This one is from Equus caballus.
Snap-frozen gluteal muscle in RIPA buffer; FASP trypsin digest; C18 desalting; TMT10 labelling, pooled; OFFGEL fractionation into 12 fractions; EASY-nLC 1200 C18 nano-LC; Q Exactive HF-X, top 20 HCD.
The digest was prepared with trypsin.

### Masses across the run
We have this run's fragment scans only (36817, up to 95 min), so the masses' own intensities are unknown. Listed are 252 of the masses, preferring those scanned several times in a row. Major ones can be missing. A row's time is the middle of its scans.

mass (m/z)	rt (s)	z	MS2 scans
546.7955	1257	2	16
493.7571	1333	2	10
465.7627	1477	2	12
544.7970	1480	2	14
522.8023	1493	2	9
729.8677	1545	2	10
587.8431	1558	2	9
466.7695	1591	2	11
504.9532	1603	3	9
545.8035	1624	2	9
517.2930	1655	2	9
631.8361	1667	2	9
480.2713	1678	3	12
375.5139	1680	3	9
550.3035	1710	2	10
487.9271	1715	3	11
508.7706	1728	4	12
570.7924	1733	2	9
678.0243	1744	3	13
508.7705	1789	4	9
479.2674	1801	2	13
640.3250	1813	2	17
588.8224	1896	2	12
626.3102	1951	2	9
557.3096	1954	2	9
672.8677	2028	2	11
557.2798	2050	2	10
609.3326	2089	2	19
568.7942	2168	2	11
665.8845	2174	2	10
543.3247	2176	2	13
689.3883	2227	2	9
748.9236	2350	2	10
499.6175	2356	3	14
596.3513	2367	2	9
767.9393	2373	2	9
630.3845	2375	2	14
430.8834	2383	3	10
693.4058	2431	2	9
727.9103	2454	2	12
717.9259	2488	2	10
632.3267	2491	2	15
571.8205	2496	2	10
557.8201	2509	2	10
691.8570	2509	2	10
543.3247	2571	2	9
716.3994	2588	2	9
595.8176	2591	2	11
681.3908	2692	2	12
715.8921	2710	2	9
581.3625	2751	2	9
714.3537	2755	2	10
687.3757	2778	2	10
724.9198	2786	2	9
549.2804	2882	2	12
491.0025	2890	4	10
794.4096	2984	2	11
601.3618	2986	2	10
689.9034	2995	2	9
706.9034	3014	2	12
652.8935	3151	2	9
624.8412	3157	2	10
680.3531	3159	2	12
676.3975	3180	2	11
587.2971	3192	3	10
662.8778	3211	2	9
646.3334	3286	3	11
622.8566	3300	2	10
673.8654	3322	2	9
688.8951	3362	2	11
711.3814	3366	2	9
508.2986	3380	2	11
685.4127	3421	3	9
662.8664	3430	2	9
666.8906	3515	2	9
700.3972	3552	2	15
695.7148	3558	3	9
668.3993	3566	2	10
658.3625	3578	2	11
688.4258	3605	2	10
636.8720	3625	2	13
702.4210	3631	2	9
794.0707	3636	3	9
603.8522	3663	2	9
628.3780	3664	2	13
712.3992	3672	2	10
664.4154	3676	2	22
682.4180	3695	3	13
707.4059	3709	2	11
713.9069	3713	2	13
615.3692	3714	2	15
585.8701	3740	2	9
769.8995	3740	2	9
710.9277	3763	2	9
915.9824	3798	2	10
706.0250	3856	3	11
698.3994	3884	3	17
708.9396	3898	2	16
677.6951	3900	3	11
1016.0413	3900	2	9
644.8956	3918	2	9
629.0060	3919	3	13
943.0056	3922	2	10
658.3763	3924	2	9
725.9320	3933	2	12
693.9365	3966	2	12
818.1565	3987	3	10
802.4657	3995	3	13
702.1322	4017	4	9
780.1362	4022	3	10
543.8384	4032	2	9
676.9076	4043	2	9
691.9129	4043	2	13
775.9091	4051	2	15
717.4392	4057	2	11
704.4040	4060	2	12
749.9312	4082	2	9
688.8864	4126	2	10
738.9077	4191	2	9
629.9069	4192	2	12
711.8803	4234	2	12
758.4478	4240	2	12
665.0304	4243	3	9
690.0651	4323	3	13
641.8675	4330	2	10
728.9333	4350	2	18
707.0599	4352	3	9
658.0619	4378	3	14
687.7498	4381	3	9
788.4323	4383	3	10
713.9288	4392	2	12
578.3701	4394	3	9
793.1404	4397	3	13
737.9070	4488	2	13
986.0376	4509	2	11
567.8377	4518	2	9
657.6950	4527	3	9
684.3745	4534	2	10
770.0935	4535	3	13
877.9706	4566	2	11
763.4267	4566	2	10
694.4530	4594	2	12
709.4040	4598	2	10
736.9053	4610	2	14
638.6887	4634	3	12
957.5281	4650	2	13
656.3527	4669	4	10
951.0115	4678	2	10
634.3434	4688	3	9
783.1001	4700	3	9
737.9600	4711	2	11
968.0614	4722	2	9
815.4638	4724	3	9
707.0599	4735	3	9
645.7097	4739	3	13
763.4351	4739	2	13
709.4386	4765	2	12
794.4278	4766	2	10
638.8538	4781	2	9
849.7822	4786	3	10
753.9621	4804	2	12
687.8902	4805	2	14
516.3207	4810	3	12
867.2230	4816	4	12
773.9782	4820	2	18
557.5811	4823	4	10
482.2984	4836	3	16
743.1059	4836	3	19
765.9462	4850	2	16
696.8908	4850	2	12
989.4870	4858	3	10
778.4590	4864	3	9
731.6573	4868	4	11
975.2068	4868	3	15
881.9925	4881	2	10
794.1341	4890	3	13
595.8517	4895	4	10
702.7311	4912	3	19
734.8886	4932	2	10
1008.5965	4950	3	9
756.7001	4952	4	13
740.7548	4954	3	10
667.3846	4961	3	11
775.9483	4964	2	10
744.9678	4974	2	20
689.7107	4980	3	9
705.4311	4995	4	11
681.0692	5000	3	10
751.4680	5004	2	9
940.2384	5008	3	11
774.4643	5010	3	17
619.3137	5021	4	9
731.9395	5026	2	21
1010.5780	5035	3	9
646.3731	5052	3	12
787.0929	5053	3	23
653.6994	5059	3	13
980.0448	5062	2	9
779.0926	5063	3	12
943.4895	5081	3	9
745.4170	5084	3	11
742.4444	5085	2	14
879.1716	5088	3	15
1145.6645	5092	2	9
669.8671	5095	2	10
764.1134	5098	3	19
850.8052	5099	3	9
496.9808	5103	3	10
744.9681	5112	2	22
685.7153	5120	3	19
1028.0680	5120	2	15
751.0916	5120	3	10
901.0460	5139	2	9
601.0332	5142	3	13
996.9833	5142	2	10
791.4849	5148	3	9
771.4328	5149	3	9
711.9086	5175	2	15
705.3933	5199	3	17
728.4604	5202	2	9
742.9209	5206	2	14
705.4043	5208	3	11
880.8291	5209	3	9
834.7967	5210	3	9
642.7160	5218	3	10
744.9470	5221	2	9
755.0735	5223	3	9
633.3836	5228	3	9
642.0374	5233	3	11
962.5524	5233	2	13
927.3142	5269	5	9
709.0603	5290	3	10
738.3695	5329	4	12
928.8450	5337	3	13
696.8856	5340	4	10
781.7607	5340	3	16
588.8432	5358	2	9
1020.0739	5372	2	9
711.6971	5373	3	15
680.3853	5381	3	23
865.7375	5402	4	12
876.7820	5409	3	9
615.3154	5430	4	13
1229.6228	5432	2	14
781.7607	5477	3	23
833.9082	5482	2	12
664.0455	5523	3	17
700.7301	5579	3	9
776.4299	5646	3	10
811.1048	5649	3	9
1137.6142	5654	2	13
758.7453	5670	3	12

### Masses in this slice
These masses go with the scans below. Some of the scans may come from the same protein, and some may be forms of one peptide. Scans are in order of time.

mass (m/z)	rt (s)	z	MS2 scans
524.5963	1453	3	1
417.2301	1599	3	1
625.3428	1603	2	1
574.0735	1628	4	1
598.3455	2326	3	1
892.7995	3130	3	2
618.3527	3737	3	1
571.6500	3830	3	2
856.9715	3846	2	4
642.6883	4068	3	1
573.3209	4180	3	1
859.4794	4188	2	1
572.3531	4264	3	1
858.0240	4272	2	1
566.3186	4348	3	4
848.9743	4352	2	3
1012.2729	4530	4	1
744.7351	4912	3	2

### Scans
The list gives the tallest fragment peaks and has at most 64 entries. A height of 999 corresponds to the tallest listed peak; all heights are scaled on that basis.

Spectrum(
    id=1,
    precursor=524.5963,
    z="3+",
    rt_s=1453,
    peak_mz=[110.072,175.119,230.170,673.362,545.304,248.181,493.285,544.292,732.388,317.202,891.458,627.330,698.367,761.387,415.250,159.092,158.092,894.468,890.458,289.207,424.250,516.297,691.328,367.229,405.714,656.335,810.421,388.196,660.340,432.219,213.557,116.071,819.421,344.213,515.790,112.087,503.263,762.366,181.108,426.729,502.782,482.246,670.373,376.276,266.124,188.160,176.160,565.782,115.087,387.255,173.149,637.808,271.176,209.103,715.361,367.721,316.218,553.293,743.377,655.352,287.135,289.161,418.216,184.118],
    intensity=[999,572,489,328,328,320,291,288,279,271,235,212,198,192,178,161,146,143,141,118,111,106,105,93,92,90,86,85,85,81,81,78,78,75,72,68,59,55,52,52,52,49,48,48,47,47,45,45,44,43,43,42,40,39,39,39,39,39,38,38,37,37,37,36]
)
Top hit: (+229.16)-NAEM(+15.99)AHQLQER (0.99)
Peak assignments:
110.072,immonium H
112.087,immonium R-17
158.092,y1-17
175.119,y1
181.108,internal AH-28
209.103,internal AH
230.170,cleaved tag
266.124,internal HQ
287.135,y2-17
316.218,a1
344.213,b1
387.255,a2
405.714,y6^2+
415.250,b2
432.219,y3
503.263,prec-64^3+
516.297,a3
544.292,b3
545.304,y4
627.330,b4-64
655.352,y5-18
656.335,y5-17
673.362,y5
691.328,b4
698.367,b5-64
762.366,b5
810.421,y6

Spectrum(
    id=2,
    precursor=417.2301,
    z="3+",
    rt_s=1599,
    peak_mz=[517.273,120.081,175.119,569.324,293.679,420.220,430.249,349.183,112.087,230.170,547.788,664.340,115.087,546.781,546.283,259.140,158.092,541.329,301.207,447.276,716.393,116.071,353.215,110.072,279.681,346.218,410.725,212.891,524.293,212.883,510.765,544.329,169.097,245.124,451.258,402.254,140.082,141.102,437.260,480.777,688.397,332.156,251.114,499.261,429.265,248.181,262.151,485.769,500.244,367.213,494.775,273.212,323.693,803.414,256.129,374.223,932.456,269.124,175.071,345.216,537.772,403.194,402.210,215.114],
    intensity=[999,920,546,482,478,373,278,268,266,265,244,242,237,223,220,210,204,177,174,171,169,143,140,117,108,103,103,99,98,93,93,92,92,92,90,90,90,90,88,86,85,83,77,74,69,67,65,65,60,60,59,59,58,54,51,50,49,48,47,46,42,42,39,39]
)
Top hit: (+229.16)-AERFPASSR (0.99)
Peak assignments:
112.087,immonium R-17
120.081,immonium F
141.102,internal PA-28
158.092,y1-17
169.097,internal PA
175.071,internal SS
175.119,y1
230.170,cleaved tag
245.124,y2-17
256.129,internal PAS
259.140,y5^2+
262.151,y2
273.212,a1
293.679,b3^2+
301.207,b1
332.156,y3-17
349.183,y3
367.213,b4^2+
402.210,y4-18
402.254,a2
403.194,y4-17
410.725,y7^2+
420.220,y4
430.249,b2
451.258,b6^2+
485.769,b7-18^2+
494.775,b7^2+
499.261,y5-18
500.244,y5-17
517.273,y5
569.324,b3-17
664.340,y6
716.393,b4-17
803.414,y7-17
932.456,y8-17

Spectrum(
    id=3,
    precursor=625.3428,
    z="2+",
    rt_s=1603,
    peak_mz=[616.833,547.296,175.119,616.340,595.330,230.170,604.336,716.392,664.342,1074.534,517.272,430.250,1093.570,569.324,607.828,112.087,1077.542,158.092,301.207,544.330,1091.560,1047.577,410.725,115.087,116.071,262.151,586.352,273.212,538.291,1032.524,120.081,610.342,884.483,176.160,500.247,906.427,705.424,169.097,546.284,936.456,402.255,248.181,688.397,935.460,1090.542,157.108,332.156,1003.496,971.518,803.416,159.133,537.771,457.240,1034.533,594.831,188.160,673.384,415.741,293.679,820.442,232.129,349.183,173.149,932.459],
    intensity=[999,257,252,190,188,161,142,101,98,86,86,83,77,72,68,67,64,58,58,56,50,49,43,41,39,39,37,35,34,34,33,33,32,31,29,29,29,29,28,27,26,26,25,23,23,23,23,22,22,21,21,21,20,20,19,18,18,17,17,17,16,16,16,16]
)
Same neutral mass as scan 2, in a different charge state and at about the same time. The peaks in common include scan 2's b1, b2, y1, y2, y3, y5, y6 and y7^2+.
Top hit: (+229.16)-AERFPASSR (0.99)
Peak assignments:
112.087,immonium R-17
120.081,immonium F
157.108,y1-18
158.092,y1-17
169.097,internal PA
175.119,y1
230.170,cleaved tag
262.151,y2
273.212,a1
301.207,b1
332.156,y3-17
349.183,y3
402.255,a2
410.725,y7^2+
415.741,b5^2+
430.250,b2
500.247,y5-17
517.272,y5
538.291,b8^2+
569.324,b3-17
586.352,b3
616.340,prec-18^2+
616.833,prec-17^2+
664.342,y6
716.392,b4-17
803.416,y7-17
820.442,y7
884.483,b6-17
932.459,y8-17
971.518,b7-17

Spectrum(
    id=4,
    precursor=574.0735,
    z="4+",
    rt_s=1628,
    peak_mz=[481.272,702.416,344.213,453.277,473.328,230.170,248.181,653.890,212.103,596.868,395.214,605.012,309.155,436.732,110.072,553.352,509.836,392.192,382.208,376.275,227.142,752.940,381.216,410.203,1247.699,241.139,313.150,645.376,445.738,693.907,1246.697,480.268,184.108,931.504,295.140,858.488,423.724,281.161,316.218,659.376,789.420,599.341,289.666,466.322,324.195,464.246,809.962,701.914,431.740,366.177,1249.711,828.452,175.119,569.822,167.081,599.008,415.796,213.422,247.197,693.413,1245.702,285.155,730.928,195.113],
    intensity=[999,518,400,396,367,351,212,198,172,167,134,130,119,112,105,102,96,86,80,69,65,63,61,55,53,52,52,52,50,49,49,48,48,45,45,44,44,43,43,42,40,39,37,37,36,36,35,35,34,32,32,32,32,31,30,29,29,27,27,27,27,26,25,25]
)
Top hit: (+229.16)-NHPPNTPNSSSTK(+229.16)PK(+229.16) (0.99)
Peak assignments:
110.072,immonium H
184.108,internal PN-28
195.113,internal PP
212.103,internal PN
230.170,cleaved tag
241.139,b2^2+
289.666,b3^2+
295.140,internal PNT-18
309.155,internal PPN
313.150,internal PNT
316.218,a1
344.213,b1
376.275,y1
395.214,b5^2+
410.203,internal PPNT
415.796,y3^2+
436.732,b6-18^2+
445.738,b6^2+
453.277,a2
464.246,b2-17
466.322,y4^2+
473.328,y2
481.272,b2
509.836,y5^2+
553.352,y6^2+
569.822,prec-17^4+
596.868,y7^2+
605.012,y13^3+
645.376,y8-17^2+
653.890,y8^2+
693.413,y9-18^2+
693.907,y9-17^2+
702.416,y9^2+
752.940,y10^2+
789.420,b5
809.962,y11^2+
858.488,y12^2+

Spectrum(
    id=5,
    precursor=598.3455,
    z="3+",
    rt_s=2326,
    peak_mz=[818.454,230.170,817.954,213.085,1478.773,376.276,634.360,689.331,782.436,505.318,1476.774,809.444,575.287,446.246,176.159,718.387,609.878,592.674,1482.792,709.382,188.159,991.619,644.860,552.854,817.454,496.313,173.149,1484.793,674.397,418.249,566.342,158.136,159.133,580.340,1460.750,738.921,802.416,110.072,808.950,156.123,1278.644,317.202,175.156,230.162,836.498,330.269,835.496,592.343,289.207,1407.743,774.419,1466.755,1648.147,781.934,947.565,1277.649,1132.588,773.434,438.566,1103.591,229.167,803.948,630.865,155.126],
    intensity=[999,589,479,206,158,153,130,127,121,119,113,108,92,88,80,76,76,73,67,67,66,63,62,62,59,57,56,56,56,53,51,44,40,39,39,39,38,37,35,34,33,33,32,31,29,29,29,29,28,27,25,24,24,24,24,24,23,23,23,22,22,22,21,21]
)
Top hit: (+229.16)-SEENIK(+229.16)EEK(+229.16) (0.99)
Peak assignments:
230.170,cleaved tag
289.207,a1
317.202,b1
376.276,y1
418.249,a2
446.246,b2
496.313,y4^2+
505.318,y2
552.854,y5^2+
575.287,b3
580.340,b6^2+
592.343,prec-18^3+
592.674,prec-17^3+
609.878,y6^2+
634.360,y3
644.860,b7^2+
674.397,y7^2+
689.331,b4
709.382,b8^2+
738.921,y8^2+
774.419,a5
802.416,b5
991.619,y4

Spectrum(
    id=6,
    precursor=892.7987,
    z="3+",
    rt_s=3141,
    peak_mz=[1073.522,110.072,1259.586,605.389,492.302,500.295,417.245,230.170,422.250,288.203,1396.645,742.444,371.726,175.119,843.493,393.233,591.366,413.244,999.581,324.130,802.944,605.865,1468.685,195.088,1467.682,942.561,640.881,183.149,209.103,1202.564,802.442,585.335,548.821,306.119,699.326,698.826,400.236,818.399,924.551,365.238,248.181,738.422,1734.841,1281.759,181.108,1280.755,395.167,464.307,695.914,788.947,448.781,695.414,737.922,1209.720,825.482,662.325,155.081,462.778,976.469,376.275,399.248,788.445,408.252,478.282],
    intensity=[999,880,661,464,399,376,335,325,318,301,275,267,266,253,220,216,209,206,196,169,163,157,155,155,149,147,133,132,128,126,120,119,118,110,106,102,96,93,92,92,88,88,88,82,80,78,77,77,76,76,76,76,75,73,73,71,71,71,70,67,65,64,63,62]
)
Top hit: (+229.16)-YVIHTVGPIAHGEPSASQADELR (0.99)
Peak assignments:
110.072,immonium H
155.081,internal GP
175.119,y1
181.108,internal AH-28
195.088,internal HG
209.103,internal AH
230.170,cleaved tag
288.203,y2
306.119,internal HGE-18
324.130,internal HGE
365.238,a1
371.726,b4^2+
393.233,b1
395.167,internal AHGE
413.244,b5-18^2+
417.245,y3
422.250,b5^2+
462.778,b6-18^2+
464.307,a2
492.302,b2
500.295,b7^2+
548.821,b8^2+
605.389,b3
640.881,b10^2+
698.826,y13^2+
699.326,y13^2+ iso1
737.922,b12^2+
738.422,b12^2+ iso1
742.444,b4
802.442,b13^2+
802.944,b13^2+ iso1
818.399,y7
825.482,b5-18
843.493,b5
924.551,b6-18
942.561,b6
976.469,y9
999.581,b7
1073.522,y10
1202.564,y11
1209.720,b9
1259.586,y12
1280.755,b10
1281.759,b10 iso1
1396.645,y13
1467.682,y14
1468.685,y14 iso1
1734.841,y17

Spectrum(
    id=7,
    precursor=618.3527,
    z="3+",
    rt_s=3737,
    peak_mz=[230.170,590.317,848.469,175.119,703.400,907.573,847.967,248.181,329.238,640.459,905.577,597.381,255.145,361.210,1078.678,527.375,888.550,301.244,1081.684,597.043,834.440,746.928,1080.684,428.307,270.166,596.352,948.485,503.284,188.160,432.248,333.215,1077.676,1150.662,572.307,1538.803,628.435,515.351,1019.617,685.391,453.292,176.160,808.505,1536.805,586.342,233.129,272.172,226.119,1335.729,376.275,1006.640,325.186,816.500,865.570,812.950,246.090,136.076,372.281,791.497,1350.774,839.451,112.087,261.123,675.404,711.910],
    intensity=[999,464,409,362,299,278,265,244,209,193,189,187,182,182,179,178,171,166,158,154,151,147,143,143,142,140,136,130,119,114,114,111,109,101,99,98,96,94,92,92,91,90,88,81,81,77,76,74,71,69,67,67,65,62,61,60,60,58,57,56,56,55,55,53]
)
Top hit: (+229.16)-MAASIMNPYIK(+229.16)R (0.99)
Peak assignments:
112.087,immonium R-17
136.076,immonium Y
175.119,y1
230.170,cleaved tag
333.215,a1
361.210,b1
432.248,b2
453.292,y5^2+
503.284,b3
515.351,y2-17
572.307,b4-18
590.317,b4
628.435,y3-17
675.404,a5
685.391,b5-18
703.400,b5
746.928,y11^2+
791.497,y4-17
834.440,b6
888.550,y5-17
905.577,y5
948.485,b7
1019.617,y6
1150.662,y7
1350.774,y9

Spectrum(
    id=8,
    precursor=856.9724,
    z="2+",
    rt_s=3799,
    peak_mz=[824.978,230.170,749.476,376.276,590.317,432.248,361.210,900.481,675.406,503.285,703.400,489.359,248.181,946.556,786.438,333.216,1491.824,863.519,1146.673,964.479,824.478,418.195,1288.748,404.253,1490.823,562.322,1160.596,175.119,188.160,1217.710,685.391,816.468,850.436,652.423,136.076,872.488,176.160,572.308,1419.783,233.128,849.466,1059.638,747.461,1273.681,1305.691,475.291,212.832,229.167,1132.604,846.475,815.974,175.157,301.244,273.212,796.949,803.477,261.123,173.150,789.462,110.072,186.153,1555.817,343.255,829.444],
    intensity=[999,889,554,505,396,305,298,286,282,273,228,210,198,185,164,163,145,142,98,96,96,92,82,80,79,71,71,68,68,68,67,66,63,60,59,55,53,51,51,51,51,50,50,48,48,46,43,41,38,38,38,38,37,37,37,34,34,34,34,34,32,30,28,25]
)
Relative to scan 7, this peptide measures about 140.11 Da lighter. Shared peaks include that scan's b1, b2, b3, b4 and b5.
Top hit: (+229.16)-MAASIM(+15.99)NPYIK(+229.16) (0.99)
Peak assignments:
136.076,immonium Y
230.170,cleaved tag
233.128,internal IM(+15.99)-28
261.123,internal IM(+15.99)
333.216,a1
361.210,b1
376.276,y1
404.253,a2
432.248,b2
475.291,a3
489.359,y2
503.285,b3
562.322,y7^2+
572.308,b4-18
590.317,b4
652.423,y3
675.406,a5
685.391,b5-18
703.400,b5
749.476,y4
786.438,b6-64
824.978,prec-64^2+
850.436,b6
863.519,y5
900.481,b7-64
946.556,y6-64
964.479,b7
1059.638,y7-64
1146.673,y8-64
1160.596,b9-64
1217.710,y9-64
1273.681,b10-64
1288.748,y10-64

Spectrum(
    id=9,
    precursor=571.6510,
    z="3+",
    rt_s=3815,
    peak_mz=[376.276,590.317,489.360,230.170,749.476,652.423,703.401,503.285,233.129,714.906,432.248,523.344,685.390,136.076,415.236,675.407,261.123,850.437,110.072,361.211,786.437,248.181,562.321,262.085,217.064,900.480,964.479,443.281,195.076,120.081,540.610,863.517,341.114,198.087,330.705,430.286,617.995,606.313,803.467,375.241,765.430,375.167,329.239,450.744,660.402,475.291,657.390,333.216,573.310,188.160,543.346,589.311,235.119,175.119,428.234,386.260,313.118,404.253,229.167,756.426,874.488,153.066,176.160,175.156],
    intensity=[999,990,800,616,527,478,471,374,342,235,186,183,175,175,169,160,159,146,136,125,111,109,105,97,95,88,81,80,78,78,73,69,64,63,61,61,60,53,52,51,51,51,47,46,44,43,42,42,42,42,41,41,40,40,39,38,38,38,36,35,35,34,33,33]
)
The same neutral mass as scan 8, at another charge and at about the same time. Shared peaks include scan 8's b6, b7, y1, y2, y3, y4, y5 and y7^2+.
Top hit: (+229.16)-MAASIM(+15.99)NPYIK(+229.16) (0.99)
Peak assignments:
136.076,immonium Y
230.170,cleaved tag
233.129,internal IM(+15.99)-28
261.123,internal IM(+15.99)
262.085,internal M(+15.99)N
333.216,a1
361.211,b1
375.167,internal IM(+15.99)N
375.241,y4^2+
376.276,y1
404.253,a2
432.248,b2
475.291,a3
489.360,y2
503.285,b3
562.321,y7^2+
590.317,b4
652.423,y3
675.407,a5
685.390,b5-18
703.401,b5
749.476,y4
786.437,b6-64
850.437,b6
863.517,y5
900.480,b7-64
964.479,b7

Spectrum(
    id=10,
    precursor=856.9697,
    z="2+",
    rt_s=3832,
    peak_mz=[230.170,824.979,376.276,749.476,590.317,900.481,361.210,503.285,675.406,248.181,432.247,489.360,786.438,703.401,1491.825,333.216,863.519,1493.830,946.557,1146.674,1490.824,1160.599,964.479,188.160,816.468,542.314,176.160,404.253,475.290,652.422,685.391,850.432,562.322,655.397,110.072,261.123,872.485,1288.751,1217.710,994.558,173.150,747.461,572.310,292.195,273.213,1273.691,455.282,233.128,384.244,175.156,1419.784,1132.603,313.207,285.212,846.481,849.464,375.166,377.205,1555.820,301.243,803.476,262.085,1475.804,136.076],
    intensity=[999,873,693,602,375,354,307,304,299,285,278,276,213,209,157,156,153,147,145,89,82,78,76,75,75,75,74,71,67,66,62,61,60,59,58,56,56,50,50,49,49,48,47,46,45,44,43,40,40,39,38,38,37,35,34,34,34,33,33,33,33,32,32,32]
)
The same precursor as scan 8. Recurring here: scan 8's b6, b7, y1, y2, y3, y4, y5 and y7^2+.
Top hit: (+229.16)-MAASIM(+15.99)NPYIK(+229.16) (0.99)
Peak assignments:
136.076,immonium Y
230.170,cleaved tag
233.128,internal IM(+15.99)-28
261.123,internal IM(+15.99)
262.085,internal M(+15.99)N
333.216,a1
361.210,b1
375.166,internal IM(+15.99)N
376.276,y1
404.253,a2
432.247,b2
475.290,a3
489.360,y2
503.285,b3
562.322,y7^2+
572.310,b4-18
590.317,b4
652.422,y3
675.406,a5
685.391,b5-18
703.401,b5
749.476,y4
786.438,b6-64
824.979,prec-64^2+
850.432,b6
863.519,y5
900.481,b7-64
946.557,y6-64
964.479,b7
1146.674,y8-64
1160.599,b9-64
1217.710,y9-64
1273.691,b10-64
1288.751,y10-64

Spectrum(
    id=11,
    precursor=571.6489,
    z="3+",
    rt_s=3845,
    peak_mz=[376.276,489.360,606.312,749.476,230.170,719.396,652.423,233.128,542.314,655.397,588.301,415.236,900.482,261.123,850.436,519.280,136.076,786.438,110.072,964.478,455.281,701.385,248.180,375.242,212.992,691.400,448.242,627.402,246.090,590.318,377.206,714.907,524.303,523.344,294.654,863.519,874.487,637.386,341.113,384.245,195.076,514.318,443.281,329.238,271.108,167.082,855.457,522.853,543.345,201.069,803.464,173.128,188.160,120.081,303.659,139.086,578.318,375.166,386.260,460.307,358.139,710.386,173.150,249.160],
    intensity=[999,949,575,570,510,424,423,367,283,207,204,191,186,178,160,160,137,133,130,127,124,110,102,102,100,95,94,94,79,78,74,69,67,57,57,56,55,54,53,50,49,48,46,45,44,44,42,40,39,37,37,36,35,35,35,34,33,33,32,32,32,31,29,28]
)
Same neutral mass as scan 10, in a different charge state and at about the same time. A modification may sit on another residue here, which would move the fragments between the two sites. Recurring here: that scan's b6, b7, y1, y2, y3, y4 and y5.
Top hit: (+229.16)-M(+15.99)AASIMNPYIK(+229.16) (0.99)
Peak assignments:
136.076,immonium Y
230.170,cleaved tag
233.128,internal PY-28
246.090,internal MN
261.123,internal PY
375.166,internal NPY
375.242,y4^2+
376.276,y1
377.206,b1
384.245,b2-64
448.242,b2
455.281,b3-64
489.360,y2
519.280,b3
542.314,b4-64
578.318,a4
588.301,b4-18
606.312,b4
652.423,y3
655.397,b5-64
691.400,a5
701.385,b5-18
719.396,b5
749.476,y4
786.438,b6-64
850.436,b6
863.519,y5
900.482,b7-64
964.478,b7

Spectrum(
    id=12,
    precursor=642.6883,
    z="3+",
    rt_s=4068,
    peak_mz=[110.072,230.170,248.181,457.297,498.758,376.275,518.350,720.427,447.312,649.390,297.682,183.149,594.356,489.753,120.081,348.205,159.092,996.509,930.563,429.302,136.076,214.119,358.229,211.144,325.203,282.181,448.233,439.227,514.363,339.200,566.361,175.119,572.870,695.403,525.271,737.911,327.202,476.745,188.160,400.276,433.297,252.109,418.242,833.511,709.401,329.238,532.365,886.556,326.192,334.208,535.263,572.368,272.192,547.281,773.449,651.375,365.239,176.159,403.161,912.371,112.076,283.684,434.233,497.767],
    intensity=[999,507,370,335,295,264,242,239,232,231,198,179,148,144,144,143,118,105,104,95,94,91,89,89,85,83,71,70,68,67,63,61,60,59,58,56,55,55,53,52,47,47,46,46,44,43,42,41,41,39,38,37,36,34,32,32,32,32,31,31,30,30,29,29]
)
Top hit: (+229.16)-AGVHTWDPLAMAAK(+229.16) (0.99)
Peak assignments:
110.072,immonium H
159.092,immonium W
183.149,internal PL-28
211.144,internal PL
230.170,cleaved tag
282.181,internal PLA
297.682,b4^2+
325.203,y4^2+
339.200,b5-18^2+
348.205,b5^2+
358.229,b2
376.275,y1
403.161,internal TWD
429.302,a3
447.312,y2
457.297,b3
489.753,b7-18^2+
498.758,b7^2+
518.350,y3
547.281,b8^2+
566.361,a4
594.356,b4
649.390,y4
695.403,b5
720.427,y5
833.511,y6
930.563,y7
996.509,b7

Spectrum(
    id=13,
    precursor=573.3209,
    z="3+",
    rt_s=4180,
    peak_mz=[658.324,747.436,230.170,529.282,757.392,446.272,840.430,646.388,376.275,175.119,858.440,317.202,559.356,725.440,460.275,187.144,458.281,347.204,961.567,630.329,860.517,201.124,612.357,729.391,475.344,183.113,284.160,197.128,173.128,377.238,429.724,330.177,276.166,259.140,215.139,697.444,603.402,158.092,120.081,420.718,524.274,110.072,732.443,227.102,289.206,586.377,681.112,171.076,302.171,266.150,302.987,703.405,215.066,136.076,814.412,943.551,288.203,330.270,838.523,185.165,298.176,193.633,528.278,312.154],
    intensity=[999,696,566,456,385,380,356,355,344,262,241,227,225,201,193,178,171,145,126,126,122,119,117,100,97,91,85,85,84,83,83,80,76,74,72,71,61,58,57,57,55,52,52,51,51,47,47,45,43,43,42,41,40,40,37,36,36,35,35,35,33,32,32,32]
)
Top hit: (+229.16)-SPDEVTLTSIVATR (0.99)
Peak assignments:
158.092,y1-17
173.128,internal VT-28
175.119,y1
183.113,internal VT-18
187.144,internal TL-28
197.128,internal TL-18
201.124,internal VT
215.139,internal TL
230.170,cleaved tag
259.140,y2-17
276.166,y2
284.160,internal LTS-18
289.206,a1
302.171,internal LTS
317.202,b1
330.177,y3-17
347.204,y3
446.272,y4
529.282,b3
559.356,y5
630.329,a4
646.388,y6
658.324,b4
729.391,a5
747.436,y7
757.392,b5
840.430,b6-18
858.440,b6
860.517,y8
943.551,y9-18
961.567,y9

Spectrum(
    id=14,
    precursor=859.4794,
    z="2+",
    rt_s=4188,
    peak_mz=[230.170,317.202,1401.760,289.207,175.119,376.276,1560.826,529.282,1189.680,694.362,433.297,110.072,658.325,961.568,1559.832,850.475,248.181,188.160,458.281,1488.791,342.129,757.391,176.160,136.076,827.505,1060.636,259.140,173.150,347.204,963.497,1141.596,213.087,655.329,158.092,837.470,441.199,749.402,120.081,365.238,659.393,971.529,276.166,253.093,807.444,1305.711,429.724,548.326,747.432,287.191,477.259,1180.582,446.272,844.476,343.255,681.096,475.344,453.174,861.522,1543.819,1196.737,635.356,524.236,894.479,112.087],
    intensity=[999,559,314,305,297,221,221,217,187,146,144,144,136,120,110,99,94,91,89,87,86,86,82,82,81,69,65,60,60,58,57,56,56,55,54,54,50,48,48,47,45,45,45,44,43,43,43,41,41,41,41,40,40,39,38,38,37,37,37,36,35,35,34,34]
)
The same neutral mass as scan 13, in a different charge state and at about the same time. Recurring here: scan 13's b4, b5, y1, y2, y3, y4, y7 and y9.
Top hit: (+229.16)-SPDEVTLTSIVATR (0.99)
Peak assignments:
112.087,immonium R-17
158.092,y1-17
175.119,y1
213.087,internal PD
230.170,cleaved tag
259.140,y2-17
276.166,y2
289.207,a1
317.202,b1
342.129,internal PDE
347.204,y3
441.199,internal PDEV
446.272,y4
529.282,b3
655.329,internal PDEVTL
658.325,b4
747.432,y7
757.391,b5
850.475,prec-18^2+
961.568,y9
971.529,b7
1060.636,y10
1141.596,b9-18
1189.680,y11
1401.760,y13

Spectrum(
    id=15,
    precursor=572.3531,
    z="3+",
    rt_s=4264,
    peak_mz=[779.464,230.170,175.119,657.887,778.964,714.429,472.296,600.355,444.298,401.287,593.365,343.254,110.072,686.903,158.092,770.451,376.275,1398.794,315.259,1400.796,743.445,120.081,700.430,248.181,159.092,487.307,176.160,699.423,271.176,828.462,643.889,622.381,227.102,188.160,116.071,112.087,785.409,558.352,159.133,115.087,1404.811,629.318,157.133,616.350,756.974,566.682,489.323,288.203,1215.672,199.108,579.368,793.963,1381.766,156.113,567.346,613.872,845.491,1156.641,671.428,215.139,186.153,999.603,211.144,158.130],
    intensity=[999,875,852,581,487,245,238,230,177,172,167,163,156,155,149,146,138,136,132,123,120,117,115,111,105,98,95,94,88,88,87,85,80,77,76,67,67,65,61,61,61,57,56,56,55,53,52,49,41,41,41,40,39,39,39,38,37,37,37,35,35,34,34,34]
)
Top hit: (+229.16)-LEQVEK(+229.16)ELLR (0.99)
Peak assignments:
112.087,immonium R-17
158.092,y1-17
175.119,y1
230.170,cleaved tag
271.176,y2-17
288.203,y2
315.259,a1
343.254,b1
401.287,y3
444.298,y5^2+
472.296,b2
487.307,internal EK(+229.16)
558.352,y7^2+
566.682,prec-17^3+
593.365,b6^2+
600.355,b3
613.872,y8-17^2+
616.350,internal EK(+229.16)E
622.381,y8^2+
657.887,b7^2+
671.428,a4
686.903,y9^2+
699.423,b4
714.429,b8^2+
828.462,b5
999.603,y6-17

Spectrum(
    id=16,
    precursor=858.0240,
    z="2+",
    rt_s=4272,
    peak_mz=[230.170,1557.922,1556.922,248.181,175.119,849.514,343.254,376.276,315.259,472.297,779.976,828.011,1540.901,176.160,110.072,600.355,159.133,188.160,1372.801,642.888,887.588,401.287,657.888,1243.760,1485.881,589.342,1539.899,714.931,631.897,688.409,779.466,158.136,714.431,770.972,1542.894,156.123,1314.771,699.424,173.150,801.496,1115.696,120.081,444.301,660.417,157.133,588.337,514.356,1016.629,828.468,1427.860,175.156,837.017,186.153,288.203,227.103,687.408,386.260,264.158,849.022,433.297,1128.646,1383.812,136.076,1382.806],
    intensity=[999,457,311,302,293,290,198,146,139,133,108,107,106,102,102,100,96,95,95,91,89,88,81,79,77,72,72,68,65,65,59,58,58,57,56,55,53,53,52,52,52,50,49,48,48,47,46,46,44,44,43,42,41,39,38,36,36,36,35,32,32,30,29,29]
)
The same neutral mass as scan 15, at another charge and at about the same time. Recurring here: scan 15's b4, b5, b7^2+, b8^2+, y1, y2, y3 and y5^2+.
Top hit: (+229.16)-LEQVEK(+229.16)ELLR (0.99)
Peak assignments:
175.119,y1
230.170,cleaved tag
288.203,y2
315.259,a1
343.254,b1
401.287,y3
444.301,y5^2+
472.297,b2
600.355,b3
657.888,b7^2+
699.424,b4
714.431,b8^2+
714.931,b8^2+ iso1
770.972,b9^2+
828.468,b5
849.022,prec-18^2+
849.514,prec-17^2+
887.588,y5
1016.629,y6
1115.696,y7
1243.760,y8
1314.771,b7
1372.801,y9
1427.860,b8

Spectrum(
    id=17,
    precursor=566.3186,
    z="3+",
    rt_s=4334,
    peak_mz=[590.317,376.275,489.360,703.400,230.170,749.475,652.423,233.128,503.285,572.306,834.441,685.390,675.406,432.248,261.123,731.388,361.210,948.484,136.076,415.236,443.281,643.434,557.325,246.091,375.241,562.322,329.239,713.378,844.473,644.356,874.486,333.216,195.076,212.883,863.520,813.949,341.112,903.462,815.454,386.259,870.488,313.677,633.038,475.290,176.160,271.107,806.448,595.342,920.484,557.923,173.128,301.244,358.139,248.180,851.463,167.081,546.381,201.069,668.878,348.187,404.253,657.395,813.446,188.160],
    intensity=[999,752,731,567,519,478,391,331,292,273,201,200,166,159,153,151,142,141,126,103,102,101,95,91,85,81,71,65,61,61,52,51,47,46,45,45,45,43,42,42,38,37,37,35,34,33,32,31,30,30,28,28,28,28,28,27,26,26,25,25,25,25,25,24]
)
Against scan 10, this peptide measures about 15.99 Da lighter. Recurring here: that scan's b3, b4, b5, y1, y2, y3, y4 and y5. Shifted by that mass: scan 10's b6 to 834.441, b7 to 948.484.
Top hit: (+229.16)-MAASIMNPYIK(+229.16) (0.99)
Peak assignments:
136.076,immonium Y
230.170,cleaved tag
233.128,internal PY-28
246.091,internal MN
261.123,internal PY
333.216,a1
361.210,b1
375.241,y4^2+
376.275,y1
404.253,a2
432.248,b2
475.290,a3
489.360,y2
503.285,b3
562.322,a4
572.306,b4-18
590.317,b4
652.423,y3
668.878,y10^2+
675.406,a5
685.390,b5-18
703.400,b5
749.475,y4
806.448,a6
834.441,b6
863.520,y5
920.484,a7
948.484,b7

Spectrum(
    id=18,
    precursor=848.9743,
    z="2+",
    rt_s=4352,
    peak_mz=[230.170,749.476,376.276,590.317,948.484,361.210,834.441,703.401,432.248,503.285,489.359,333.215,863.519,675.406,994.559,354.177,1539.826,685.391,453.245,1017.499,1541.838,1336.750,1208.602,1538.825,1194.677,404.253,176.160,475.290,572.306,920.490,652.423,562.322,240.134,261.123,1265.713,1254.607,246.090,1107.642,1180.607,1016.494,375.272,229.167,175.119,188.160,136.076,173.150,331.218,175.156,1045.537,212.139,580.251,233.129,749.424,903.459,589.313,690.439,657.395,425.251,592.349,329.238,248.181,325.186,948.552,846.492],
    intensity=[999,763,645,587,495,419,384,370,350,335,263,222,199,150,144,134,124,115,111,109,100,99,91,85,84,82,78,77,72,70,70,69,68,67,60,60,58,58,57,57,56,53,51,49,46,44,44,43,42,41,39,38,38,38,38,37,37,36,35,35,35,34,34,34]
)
The same neutral mass as scan 17, in a different charge state and at about the same time. The peaks in common include scan 17's b5, b6, b7, y1, y2, y3, y4 and y5.
Top hit: (+229.16)-MAASIMNPYIK(+229.16) (0.99)
Peak assignments:
136.076,immonium Y
230.170,cleaved tag
233.129,internal PY-28
246.090,internal MN
261.123,internal PY
333.215,a1
361.210,b1
376.276,y1
404.253,a2
432.248,b2
475.290,a3
489.359,y2
503.285,b3
562.322,a4
572.306,b4-18
590.317,b4
652.423,y3
675.406,a5
685.391,b5-18
703.401,b5
749.476,y4
834.441,b6
846.492,y5-17
863.519,y5
920.490,a7
948.484,b7
994.559,y6
1045.537,b8
1107.642,y7
1180.607,a9
1194.677,y8
1208.602,b9
1265.713,y9
1336.750,y10

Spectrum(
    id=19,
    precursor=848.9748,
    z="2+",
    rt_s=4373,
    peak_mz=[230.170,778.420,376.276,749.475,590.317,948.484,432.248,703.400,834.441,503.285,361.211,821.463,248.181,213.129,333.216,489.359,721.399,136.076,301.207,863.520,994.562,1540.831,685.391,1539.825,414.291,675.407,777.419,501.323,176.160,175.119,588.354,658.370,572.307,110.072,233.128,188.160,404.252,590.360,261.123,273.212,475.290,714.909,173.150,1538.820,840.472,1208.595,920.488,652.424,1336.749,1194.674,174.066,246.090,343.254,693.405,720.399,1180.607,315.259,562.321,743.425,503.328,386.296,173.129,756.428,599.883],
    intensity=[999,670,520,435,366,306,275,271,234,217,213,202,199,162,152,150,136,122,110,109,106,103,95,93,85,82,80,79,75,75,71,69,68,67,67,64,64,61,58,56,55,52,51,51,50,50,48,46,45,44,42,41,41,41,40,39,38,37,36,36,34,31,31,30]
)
The same precursor as scan 18 and at about the same time. Shared peaks include scan 18's y1, y2, y3, y4, y5, y6, y8 and y10.
Top hit: (+229.16)-MAASIMNPYIK(+229.16) (0.99)
Peak assignments:
136.076,immonium Y
230.170,cleaved tag
233.128,internal PY-28
246.090,internal MN
261.123,internal PY
333.216,a1
361.211,b1
376.276,y1
404.252,a2
432.248,b2
475.290,a3
489.359,y2
503.285,b3
562.321,a4
572.307,b4-18
590.317,b4
652.424,y3
675.407,a5
685.391,b5-18
703.400,b5
749.475,y4
834.441,b6
840.472,prec-17^2+
863.520,y5
920.488,a7
948.484,b7
994.562,y6
1180.607,a9
1194.674,y8
1208.595,b9
1336.749,y10

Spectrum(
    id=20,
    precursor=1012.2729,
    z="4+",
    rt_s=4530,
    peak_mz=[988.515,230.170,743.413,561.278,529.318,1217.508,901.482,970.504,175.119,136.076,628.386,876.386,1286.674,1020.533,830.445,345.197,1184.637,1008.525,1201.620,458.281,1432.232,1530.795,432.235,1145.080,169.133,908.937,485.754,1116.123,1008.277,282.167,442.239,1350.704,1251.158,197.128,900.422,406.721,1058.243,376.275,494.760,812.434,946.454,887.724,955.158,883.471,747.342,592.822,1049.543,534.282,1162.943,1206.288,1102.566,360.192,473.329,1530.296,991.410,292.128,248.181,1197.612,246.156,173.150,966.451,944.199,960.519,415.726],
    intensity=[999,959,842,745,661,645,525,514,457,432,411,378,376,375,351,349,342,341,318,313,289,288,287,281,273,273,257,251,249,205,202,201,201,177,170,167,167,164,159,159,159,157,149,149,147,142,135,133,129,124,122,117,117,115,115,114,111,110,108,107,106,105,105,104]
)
Top hit: (+229.16)-DLAVDSASPVYQAVIK(+229.16)NQNK(+229.16)PEDEADEWAR (0.99)
Peak assignments:
136.076,immonium Y
169.133,internal PV-28
175.119,y1
197.128,internal PV
230.170,cleaved tag
246.156,y2
292.128,internal YQ
345.197,b1
360.192,internal PVY
432.235,y3
458.281,b2
529.318,b3
561.278,y4
628.386,b4
743.413,b5
747.342,y6
812.434,b6-18
830.445,b6
876.386,y7
883.471,b7-18
900.422,y13-17^2+
901.482,b7
908.937,y13^2+
960.519,a8
970.504,b8-18
988.515,b8
991.410,y8
1184.637,b10
1217.508,y10

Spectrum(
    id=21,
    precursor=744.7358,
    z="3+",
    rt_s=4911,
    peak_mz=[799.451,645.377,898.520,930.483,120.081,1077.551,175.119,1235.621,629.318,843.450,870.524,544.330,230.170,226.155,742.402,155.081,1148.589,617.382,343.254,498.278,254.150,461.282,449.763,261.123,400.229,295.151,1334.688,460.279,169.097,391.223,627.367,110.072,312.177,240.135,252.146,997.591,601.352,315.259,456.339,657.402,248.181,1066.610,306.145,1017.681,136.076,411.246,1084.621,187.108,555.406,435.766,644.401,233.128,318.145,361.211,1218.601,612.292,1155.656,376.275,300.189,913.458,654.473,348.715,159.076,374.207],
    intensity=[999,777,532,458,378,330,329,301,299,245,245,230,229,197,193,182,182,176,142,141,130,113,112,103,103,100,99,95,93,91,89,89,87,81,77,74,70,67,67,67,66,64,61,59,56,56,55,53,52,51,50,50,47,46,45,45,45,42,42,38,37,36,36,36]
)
Top hit: (+229.16)-LSNTPGVVSAFSTIMSVHR (0.99)
Peak assignments:
110.072,immonium H
120.081,immonium F
155.081,internal PG
159.076,internal SA
169.097,internal VS-18
175.119,y1
187.108,internal VS
230.170,cleaved tag
254.150,internal PGV
295.151,y2-17
306.145,internal SAF
312.177,y2
315.259,a1
318.145,internal MSV
343.254,b1
411.246,y3
498.278,y4
544.330,b3
612.292,y5-17
617.382,a4
627.367,b4-18
629.318,y5
645.377,b4
799.451,b6
843.450,y7
870.524,a7
898.520,b7
913.458,y8-17
930.483,y8
997.591,b8
1066.610,b9-18
1077.551,y9
1084.621,b9
1148.589,y10
1155.656,b10
1218.601,y11-17
1235.621,y11
1334.688,y12

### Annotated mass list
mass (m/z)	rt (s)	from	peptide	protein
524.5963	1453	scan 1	(+229.16)-NAEM(+15.99)AHQLQER	OXA1L
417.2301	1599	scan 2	(+229.16)-AERFPASSR	LDB3
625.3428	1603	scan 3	(+229.16)-AERFPASSR	LDB3
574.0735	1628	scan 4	(+229.16)-NHPPNTPNSSSTK(+229.16)PK(+229.16)	OXA1L
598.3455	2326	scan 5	(+229.16)-SEENIK(+229.16)EEK(+229.16)	Hsc70-interacting protein-like protein (A0A3Q2HLY5)
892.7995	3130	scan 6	(+229.16)-YVIHTVGPIAHGEPSASQADELR	MACROD1
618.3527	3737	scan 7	(+229.16)-MAASIMNPYIK(+229.16)R	ATP5PO
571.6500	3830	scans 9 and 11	(+229.16)-M(+15.99)AASIMNPYIK(+229.16)	ATP5PO
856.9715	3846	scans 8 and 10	(+229.16)-MAASIM(+15.99)NPYIK(+229.16)	ATP5PO
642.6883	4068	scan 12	(+229.16)-AGVHTWDPLAMAAK(+229.16)	MACROD1
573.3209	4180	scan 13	(+229.16)-SPDEVTLTSIVATR	PACSIN3
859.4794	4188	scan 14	(+229.16)-SPDEVTLTSIVATR	PACSIN3
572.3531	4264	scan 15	(+229.16)-LEQVEK(+229.16)ELLR	ATP5PO
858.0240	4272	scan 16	(+229.16)-LEQVEK(+229.16)ELLR	ATP5PO
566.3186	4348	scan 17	(+229.16)-MAASIMNPYIK(+229.16)	ATP5PO
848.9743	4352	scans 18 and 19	(+229.16)-MAASIMNPYIK(+229.16)	ATP5PO
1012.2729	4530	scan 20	(+229.16)-DLAVDSASPVYQAVIK(+229.16)NQNK(+229.16)PEDEADEWAR	LDB3
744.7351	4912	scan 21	(+229.16)-LSNTPGVVSAFSTIMSVHR	ATP5PO

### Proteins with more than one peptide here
- Scans 1 and 4: 2 peptides of OXA1L mitochondrial inner membrane protein (OXA1L, A0A3Q2IEB9). These scans cover residues 377-387 and 418-432 of its 442 residues.
- Scans 2, 3 and 20: 2 peptides of LIM domain binding 3 (LDB3, F6QY18). These scans cover residues 194-223 and 426-434 of its 614 residues.
- Scans 6 and 12: 2 peptides of Mono-ADP ribosylhydrolase 1 (MACROD1, A0A9L0RDW6). These scans cover residues 73-86 and 221-243 of its 405 residues.
- Scans 7, 8, 9, 10, 11, 15, 16, 17, 18, 19 and 21: 4 peptides of ATP synthase peripheral stalk subunit OSCP, mitochondrial (ATP5PO, A0A9L0SXV8). These scans cover residues 69-78, 88-99 and 132-150 of its 227 residues.